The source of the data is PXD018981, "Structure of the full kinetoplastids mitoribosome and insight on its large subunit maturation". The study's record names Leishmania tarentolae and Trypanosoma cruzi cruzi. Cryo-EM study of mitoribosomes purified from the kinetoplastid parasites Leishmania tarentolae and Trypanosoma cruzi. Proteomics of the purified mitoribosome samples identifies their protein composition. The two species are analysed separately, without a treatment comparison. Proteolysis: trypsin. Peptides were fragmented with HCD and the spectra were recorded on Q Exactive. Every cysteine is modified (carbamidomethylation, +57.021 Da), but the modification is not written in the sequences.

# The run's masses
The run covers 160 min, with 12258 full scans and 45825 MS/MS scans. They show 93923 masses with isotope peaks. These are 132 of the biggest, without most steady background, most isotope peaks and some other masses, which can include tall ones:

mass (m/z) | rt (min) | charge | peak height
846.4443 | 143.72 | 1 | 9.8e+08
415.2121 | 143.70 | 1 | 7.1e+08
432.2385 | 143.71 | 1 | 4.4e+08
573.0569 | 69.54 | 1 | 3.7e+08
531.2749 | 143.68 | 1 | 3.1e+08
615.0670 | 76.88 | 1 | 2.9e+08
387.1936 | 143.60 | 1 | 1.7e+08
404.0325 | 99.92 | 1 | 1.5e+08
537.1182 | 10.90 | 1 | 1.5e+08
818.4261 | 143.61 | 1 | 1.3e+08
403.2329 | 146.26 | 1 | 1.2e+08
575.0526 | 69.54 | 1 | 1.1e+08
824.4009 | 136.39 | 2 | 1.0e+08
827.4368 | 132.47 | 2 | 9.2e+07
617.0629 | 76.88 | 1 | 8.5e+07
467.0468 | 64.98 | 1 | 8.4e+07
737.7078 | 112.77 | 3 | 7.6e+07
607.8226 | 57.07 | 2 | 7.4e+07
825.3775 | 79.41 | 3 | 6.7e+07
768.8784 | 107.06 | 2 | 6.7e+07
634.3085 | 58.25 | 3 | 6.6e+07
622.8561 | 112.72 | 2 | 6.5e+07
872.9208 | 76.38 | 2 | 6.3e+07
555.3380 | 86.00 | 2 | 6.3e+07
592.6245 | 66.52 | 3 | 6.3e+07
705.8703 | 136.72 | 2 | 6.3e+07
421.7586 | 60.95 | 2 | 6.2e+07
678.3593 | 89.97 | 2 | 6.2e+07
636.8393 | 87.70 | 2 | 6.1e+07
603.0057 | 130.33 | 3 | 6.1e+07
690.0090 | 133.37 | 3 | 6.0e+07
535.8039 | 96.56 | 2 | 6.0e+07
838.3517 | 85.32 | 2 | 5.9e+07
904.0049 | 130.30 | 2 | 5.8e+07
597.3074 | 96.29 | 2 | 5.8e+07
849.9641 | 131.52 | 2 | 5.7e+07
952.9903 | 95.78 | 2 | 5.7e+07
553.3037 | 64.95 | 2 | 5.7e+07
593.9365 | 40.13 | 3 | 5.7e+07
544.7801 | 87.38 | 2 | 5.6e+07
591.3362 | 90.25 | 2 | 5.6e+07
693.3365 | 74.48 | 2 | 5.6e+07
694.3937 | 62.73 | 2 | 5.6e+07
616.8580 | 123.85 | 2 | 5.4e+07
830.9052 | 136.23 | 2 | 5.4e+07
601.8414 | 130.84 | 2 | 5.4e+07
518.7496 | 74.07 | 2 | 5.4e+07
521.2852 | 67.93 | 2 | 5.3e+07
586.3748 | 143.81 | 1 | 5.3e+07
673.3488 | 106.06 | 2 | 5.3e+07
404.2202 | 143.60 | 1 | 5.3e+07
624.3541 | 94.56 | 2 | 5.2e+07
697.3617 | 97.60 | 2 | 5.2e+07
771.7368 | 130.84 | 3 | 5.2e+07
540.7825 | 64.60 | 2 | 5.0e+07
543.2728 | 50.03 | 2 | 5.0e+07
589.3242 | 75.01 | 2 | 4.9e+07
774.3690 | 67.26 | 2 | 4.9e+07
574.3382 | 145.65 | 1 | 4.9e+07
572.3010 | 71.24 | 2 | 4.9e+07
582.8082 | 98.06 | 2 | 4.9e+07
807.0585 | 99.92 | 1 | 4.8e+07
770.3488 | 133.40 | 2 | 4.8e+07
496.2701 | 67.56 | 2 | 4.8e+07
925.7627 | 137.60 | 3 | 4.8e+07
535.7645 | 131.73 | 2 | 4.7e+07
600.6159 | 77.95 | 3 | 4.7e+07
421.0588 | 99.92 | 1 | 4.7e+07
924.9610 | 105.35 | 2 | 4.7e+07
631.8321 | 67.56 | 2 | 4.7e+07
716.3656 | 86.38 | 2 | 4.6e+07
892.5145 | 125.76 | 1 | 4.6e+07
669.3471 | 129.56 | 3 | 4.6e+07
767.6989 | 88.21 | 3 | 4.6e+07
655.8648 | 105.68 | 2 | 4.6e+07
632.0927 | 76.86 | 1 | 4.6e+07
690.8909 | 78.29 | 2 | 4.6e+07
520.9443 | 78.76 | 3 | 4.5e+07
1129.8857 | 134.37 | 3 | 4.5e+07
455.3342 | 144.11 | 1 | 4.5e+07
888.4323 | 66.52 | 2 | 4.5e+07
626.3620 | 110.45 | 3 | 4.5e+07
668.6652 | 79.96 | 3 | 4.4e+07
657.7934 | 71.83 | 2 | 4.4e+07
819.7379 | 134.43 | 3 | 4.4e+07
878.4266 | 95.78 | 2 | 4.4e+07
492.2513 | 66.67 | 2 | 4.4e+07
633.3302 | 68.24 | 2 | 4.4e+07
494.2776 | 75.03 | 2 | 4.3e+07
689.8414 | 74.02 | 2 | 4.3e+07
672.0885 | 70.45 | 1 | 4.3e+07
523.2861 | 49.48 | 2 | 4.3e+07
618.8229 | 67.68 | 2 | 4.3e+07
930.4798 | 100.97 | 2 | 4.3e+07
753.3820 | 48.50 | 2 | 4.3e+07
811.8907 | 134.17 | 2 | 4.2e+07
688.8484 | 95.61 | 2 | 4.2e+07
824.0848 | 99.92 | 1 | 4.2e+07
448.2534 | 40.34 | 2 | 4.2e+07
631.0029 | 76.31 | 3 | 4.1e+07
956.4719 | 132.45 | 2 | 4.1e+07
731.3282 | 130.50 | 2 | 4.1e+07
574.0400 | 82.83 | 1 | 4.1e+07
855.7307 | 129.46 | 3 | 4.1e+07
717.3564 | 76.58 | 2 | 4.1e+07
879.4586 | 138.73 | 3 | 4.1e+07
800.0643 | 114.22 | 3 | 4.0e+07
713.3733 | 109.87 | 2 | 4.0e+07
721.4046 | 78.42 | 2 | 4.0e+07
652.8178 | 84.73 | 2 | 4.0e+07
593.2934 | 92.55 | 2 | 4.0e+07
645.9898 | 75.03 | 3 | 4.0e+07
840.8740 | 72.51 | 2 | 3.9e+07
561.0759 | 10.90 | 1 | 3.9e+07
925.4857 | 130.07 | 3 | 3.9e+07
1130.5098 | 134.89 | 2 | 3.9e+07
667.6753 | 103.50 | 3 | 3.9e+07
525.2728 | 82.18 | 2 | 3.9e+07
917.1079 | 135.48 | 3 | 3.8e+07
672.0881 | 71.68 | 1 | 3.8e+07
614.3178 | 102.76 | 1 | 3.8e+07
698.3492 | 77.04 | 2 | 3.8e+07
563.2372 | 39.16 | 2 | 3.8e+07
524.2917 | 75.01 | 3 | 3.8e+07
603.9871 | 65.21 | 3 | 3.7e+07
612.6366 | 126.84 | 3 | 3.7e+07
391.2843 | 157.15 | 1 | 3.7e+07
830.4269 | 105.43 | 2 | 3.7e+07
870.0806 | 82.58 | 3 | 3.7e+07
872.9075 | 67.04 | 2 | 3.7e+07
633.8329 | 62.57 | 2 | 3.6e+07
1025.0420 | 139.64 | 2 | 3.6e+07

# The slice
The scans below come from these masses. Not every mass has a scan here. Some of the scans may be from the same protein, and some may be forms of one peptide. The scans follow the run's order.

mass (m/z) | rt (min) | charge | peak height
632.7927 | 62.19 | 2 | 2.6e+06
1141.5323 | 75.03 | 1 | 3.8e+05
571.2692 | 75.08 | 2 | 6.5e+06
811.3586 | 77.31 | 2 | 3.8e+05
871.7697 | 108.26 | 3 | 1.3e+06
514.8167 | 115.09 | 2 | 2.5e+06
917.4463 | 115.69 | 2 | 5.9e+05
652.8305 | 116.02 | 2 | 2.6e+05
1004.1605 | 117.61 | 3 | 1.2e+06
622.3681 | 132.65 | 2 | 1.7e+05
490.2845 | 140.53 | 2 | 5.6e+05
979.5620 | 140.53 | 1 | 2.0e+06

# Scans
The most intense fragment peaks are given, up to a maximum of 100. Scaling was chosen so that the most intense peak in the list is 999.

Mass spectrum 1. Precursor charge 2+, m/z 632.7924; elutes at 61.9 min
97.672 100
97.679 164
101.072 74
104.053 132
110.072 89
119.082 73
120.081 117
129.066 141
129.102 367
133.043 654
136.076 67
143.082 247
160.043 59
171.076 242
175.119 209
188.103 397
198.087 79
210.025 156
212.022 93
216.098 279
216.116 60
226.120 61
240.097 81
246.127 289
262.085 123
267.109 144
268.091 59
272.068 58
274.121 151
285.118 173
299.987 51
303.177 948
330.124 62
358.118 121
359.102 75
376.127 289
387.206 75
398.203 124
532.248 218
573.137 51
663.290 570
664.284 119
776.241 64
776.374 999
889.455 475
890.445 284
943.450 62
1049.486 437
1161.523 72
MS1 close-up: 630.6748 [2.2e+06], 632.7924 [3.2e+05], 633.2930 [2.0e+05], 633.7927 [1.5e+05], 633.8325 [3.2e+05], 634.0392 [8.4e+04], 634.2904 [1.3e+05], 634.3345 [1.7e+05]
Labelled peaks: 175.119: y1+, 303.177: y2+, 532.248: y4+, 663.290: y5+, 776.374: y6+, 889.455: y7+, 1049.486: y8+, 216.098: b2+, 376.127: b3+, 198.087: b2-H2O+, 358.118: b3-H2O+, 359.102: b3-NH3+, 188.103: a2+, 246.127: int(CI-CO), 262.085: int(TC), 274.121: int(CI), 387.206: int(CIL), 101.072: Q immonium, 104.053: M immonium, 133.043: C(cam) immonium
Peptide candidates:
1. NTCILMNDQR, probability 99%
Source protein: Ribosomal protein L14, putative (LtaPh_3437500, A0A640KRQ9)

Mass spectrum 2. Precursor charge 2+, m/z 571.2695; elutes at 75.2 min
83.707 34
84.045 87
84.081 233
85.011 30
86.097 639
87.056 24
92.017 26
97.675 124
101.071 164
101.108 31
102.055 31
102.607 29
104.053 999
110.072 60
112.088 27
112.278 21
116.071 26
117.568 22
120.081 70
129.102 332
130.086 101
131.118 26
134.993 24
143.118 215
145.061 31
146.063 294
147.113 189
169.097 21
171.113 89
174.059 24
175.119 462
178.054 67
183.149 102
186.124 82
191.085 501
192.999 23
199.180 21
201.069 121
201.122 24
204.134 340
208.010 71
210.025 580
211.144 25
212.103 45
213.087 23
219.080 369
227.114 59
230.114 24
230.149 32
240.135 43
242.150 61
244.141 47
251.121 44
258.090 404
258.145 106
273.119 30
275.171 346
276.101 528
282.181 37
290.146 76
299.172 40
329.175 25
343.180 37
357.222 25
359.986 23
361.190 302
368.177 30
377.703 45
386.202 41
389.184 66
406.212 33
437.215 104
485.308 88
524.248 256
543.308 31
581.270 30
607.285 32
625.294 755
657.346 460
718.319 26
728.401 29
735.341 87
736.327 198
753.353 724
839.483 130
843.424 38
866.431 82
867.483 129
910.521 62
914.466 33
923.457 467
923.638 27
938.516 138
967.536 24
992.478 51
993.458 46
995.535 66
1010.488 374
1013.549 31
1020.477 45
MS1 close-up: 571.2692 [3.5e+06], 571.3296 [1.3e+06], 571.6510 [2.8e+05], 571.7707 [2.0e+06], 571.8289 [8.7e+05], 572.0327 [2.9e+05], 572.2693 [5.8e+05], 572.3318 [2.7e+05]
Labelled peaks: 175.119: y1+, 290.146: y2+, 437.215: y3+, 524.248: y4+, 625.294: y5+, 753.353: y6+, 866.431: y7+, 923.457: y8+, 1010.488: y9+, 219.080: b2+, 276.101: b3+, 389.184: b4+, 273.119: y2-NH3+, 607.285: y5-H2O+, 735.341: y6-H2O+, 736.327: y6-NH3+, 368.177: y6-H2O++, 992.478: y9-H2O+, 993.458: y9-NH3+, 201.069: b2-H2O+, 258.090: b3-H2O+, 191.085: a2+, 361.190: a4+, 143.118: int(GL-CO), 145.061: int(SG), 171.113: int(GL), 212.103: int(QT-H2O), 230.114: int(QT), 240.135: int(SGL-H2O), 242.150: int(LQ), 258.145: int(SGL), 299.172: int(GLQ), 386.202: int(SGLQ), 84.045: Q-NH3 immonium, 86.097: L/I immonium, 101.071: Q immonium, 104.053: M immonium, 112.088: R-NH3 immonium, 120.081: F immonium
Peptide candidates:
1. MSGLQTSFDR, probability 99%
Source protein: Ribosomal protein L14, putative (LtaPh_3437500, A0A640KRQ9)
Another precursor seems to contribute: SRIWNPIAGK, 2+, precursor 571.33. Ions: 147.113: y1+, 204.134: y2+, 244.141: b2+, 275.171: y3+, 357.222: b3+, 485.308: y5+, 543.308: b4+, 657.346: b5+, 867.483: b7+, 938.516: b8+

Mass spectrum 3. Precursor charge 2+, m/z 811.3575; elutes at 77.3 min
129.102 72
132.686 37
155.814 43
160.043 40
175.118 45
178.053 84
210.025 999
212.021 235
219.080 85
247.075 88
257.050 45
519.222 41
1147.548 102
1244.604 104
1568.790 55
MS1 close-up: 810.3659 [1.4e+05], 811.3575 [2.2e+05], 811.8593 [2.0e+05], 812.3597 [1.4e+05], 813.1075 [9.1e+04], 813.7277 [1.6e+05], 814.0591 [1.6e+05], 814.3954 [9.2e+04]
Labelled peaks: 175.118: y1+, 1147.548: y10+, 1244.604: y11+, 247.075: b2+, 219.080: a2+
Peptide candidates:
1. DMMPPYNNTAPQSR, probability 90%
Source protein: RNA-binding protein, putative (LtaPh_3522500, A0A640KUN9)

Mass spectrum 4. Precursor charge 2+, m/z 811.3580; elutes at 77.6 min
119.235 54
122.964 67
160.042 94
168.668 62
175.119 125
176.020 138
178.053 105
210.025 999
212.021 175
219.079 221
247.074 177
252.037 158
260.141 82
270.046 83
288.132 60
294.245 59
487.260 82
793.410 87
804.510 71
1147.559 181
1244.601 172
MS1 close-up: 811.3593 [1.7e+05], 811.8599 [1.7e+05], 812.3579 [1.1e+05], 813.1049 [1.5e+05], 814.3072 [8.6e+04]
Same precursor as scan 3 and at about the same time. Recurring here: that scan's b2+, y1+, y10+ and y11+.
Labelled peaks: 175.119: y1+, 487.260: y4+, 1147.559: y10+, 1244.601: y11+, 247.074: b2+, 219.079: a2+
Peptide candidates:
1. DMMPPYNNTAPQSR, probability 90%
Source protein: RNA-binding protein, putative (LtaPh_3522500, A0A640KUN9)

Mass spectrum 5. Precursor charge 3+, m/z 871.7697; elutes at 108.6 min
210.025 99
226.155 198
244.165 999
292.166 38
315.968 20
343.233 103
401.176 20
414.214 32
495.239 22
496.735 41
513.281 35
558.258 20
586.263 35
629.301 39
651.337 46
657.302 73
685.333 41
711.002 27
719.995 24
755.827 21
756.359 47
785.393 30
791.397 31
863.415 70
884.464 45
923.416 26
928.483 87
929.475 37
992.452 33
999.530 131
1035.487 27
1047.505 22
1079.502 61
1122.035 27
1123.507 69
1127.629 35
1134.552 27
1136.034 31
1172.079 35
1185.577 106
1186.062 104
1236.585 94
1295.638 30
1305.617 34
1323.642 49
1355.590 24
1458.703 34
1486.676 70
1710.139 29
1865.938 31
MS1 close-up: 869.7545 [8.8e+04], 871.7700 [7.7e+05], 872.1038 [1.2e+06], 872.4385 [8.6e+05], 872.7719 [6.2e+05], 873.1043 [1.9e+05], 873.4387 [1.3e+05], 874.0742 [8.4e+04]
Labelled peaks: 244.165: y2+, 343.233: y3+, 1079.502: b21++, 1136.034: b22++, 1185.577: b23++, 226.155: y2-H2O+, 863.415: y16-NH3++
Peptide candidates:
1. SSKDALTPAEEGRGGMQGQQELVPK, probability 60%
2. anything else, probability 40%
Source protein: Mucin-associated surface protein (MASP) (C3747_278g51, A0A2V2VDL9, Trypanosoma cruzi), if the peptide is right

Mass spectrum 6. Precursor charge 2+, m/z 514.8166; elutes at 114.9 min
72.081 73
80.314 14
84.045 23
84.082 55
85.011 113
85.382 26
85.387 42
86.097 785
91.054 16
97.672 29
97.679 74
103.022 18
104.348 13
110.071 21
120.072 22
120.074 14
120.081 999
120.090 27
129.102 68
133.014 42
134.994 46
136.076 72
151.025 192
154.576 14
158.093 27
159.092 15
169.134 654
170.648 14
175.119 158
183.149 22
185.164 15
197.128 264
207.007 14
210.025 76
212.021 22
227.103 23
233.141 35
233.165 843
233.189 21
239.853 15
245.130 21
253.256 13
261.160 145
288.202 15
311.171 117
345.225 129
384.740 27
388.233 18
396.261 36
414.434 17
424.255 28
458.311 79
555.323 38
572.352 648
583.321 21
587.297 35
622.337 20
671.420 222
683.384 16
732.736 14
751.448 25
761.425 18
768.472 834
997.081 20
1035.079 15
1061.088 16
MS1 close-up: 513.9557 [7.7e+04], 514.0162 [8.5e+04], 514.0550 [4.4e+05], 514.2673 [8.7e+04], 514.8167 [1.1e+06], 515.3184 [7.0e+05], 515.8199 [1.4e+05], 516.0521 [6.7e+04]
Labelled peaks: nothing assigned
Peptide candidates: no peptide assigned

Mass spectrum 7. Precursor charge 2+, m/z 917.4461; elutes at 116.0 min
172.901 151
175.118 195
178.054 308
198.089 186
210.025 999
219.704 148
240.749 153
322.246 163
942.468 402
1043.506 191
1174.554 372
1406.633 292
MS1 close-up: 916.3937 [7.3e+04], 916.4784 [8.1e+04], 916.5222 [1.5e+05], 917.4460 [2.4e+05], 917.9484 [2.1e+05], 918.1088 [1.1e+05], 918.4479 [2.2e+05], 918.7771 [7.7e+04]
Labelled peaks: 175.118: y1+, 942.468: y9+, 1043.506: y10+, 1174.554: y11+, 1406.633: y13+, 198.089: b3-H2O+
Peptide candidates:
1. GSALVTMMTPEGADNAIR, probability 90%
Source protein: RNA-binding protein, putative (LtaPh_3522500, A0A640KUN9)

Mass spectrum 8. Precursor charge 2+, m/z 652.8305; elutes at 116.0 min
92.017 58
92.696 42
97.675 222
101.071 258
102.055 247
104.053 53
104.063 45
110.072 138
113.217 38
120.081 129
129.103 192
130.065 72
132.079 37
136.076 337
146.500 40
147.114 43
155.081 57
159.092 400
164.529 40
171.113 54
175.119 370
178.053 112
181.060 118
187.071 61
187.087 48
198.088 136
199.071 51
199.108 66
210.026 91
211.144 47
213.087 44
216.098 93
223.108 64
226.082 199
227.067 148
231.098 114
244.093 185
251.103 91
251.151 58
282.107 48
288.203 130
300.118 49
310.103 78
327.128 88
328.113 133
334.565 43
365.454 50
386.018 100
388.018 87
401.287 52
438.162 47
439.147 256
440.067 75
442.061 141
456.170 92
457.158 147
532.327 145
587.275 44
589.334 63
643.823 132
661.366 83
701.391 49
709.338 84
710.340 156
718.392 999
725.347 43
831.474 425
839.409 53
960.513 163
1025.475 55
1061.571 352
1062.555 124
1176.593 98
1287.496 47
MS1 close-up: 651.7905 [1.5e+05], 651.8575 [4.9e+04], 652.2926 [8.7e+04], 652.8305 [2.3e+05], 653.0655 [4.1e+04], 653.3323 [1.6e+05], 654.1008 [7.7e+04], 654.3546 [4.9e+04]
Labelled peaks: 175.119: y1+, 288.203: y2+, 401.287: y3+, 532.327: y4+, 661.366: y5+, 718.392: y6+, 831.474: y7+, 960.513: y8+, 1061.571: y9+, 1176.593: y10+, 244.093: b2+, 226.082: b2-H2O+, 227.067: b2-NH3+, 327.128: b3-H2O+, 328.113: b3-NH3+, 456.170: b4-H2O+, 457.158: b4-NH3+, 101.071: a1+, 216.098: a2+, 643.823: precursor-H2O++, 171.113: int(LG), 187.071: int(GE), 213.087: int(TE-H2O), 231.098: int(TE), 102.055: E immonium, 104.053: M immonium
Peptide candidates:
1. QDTELGEMLLR, probability 99%
Source protein: Sm protein F (LtaPh_3544800, A0A640KUD7)

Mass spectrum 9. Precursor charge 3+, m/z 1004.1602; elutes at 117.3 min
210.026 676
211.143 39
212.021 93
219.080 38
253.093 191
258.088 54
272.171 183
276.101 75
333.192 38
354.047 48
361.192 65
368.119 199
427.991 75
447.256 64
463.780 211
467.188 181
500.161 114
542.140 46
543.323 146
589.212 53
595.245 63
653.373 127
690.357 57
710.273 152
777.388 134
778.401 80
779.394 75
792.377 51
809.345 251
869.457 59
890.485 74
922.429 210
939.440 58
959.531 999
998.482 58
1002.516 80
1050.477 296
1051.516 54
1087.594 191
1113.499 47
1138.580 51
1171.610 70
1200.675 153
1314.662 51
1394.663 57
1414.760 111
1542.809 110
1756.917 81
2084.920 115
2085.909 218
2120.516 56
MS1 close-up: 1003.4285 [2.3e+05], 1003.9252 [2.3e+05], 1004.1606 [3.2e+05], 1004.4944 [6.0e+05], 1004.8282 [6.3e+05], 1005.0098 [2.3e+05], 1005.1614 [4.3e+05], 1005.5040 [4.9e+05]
Labelled peaks: 333.192: y3+, 543.323: y5+, 463.780: y8++, 219.080: b2+, 276.101: b3+, 2084.920: b18+, 258.088: b3-H2O+, 998.482: precursor-NH3+++, 2085.909: b18+ iso1
Peptide candidates:
1. MSGLQTSFDRNTCILMNDQRVPLGTR, probability 60%
2. anything else, probability 40%
Source protein: Ribosomal protein L14, putative (LtaPh_3437500, A0A640KRQ9), if the peptide is right
Another precursor seems to contribute: DHDVQDVLQPPNLVTYR, 2+, precursor 1005.01. Ions: 253.093: b2+, 368.119: b3+, 467.188: b4+, 595.245: b5+, 710.273: b6+, 809.345: b7+, 922.429: b8+, 959.531: y8+, 1087.594: y9+, 1200.675: y10+, 1756.917: y15+

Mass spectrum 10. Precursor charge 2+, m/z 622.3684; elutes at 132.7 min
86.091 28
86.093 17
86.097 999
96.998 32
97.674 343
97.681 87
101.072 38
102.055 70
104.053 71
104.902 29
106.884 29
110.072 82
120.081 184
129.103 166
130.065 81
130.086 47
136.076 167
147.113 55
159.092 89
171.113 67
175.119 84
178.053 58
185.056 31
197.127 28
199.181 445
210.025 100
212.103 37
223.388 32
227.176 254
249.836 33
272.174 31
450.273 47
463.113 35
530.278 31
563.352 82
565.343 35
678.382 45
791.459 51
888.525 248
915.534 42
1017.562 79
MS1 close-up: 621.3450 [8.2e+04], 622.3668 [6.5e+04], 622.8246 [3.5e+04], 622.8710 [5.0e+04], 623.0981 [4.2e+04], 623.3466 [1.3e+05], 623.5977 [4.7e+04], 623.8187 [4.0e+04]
Labelled peaks: 147.113: y1+, 450.273: y4+, 563.352: y5+, 678.382: y6+, 791.459: y7+, 888.525: y8+, 1017.562: y9+, 227.176: b2+, 129.103: y1-H2O+, 130.086: y1-NH3+, 199.181: a2+, 171.113: int(LG), 86.097: L/I immonium, 102.055: E immonium, 120.081: F immonium
Peptide candidates:
1. ILEPLDLGFVK, probability 99%
Source protein: 2,4-dienoyl-coa reductase fadh1, putative (LtaPh_3309000, A0A640KRT5)

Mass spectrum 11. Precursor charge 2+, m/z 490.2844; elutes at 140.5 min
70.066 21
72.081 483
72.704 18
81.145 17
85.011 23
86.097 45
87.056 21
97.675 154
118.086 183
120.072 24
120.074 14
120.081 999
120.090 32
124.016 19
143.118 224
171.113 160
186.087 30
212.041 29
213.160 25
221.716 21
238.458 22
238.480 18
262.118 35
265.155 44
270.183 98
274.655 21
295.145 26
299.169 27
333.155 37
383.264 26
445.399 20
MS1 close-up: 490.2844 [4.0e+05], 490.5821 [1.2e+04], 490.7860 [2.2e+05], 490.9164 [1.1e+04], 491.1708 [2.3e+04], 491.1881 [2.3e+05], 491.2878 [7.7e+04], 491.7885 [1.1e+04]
Labelled peaks: 118.086: y1+, 265.155: y2+, 171.113: b2+, 270.183: b3+, 383.264: b4+, 143.118: a2+, 186.087: int(AN), 213.160: int(VL), 262.118: int(NF), 295.145: int(FF), 299.169: int(LAN), 333.155: int(ANF), 72.081: V immonium, 86.097: L/I immonium, 87.056: N immonium, 120.081: F immonium
Peptide candidates:
1. AVVLANFFV, probability 99%
Source protein: Ribosomal protein L14, putative (LtaPh_3437500, A0A640KRQ9)

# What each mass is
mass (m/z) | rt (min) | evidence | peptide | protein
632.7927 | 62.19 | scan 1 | NTCILMNDQR | Ribosomal protein L14, putative (A0A640KRQ9)
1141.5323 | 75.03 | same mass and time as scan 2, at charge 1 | MSGLQTSFDR | Ribosomal protein L14, putative (A0A640KRQ9)
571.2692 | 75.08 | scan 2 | MSGLQTSFDR | Ribosomal protein L14, putative (A0A640KRQ9)
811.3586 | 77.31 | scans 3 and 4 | DMMPPYNNTAPQSR | RNA-binding protein, putative (A0A640KUN9)
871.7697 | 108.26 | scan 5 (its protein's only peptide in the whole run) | SSKDALTPAEEGRGGMQGQQELVPK (uncertain) | Mucin-associated surface protein (MASP) (A0A2V2VDL9), if the peptide is right (rests on one peptide)
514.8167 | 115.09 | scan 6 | unlabelled | -
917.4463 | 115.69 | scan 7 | GSALVTMMTPEGADNAIR | RNA-binding protein, putative (A0A640KUN9)
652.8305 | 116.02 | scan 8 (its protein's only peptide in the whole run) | QDTELGEMLLR | Sm protein F (A0A640KUD7) (rests on one peptide)
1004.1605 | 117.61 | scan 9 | MSGLQTSFDRNTCILMNDQRVPLGTR (uncertain) | Ribosomal protein L14, putative (A0A640KRQ9), if the peptide is right
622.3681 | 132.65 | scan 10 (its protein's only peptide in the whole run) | ILEPLDLGFVK | 2,4-dienoyl-coa reductase fadh1, putative (A0A640KRT5) (rests on one peptide)
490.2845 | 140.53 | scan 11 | AVVLANFFV | Ribosomal protein L14, putative (A0A640KRQ9)
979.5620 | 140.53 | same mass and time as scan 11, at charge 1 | AVVLANFFV | Ribosomal protein L14, putative (A0A640KRQ9)

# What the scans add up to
- Scans 1, 2 and 11: 3 peptides of Ribosomal protein L14, putative (LtaPh_3437500, A0A640KRQ9). These scans cover residues 140-159 and 182-190 of its 190 residues. Scan 9 may belong here too.
- Scans 3, 4 and 7: 2 peptides of RNA-binding protein, putative (LtaPh_3522500, A0A640KUN9). These scans cover residues 70-87 and 116-129 of its 274 residues.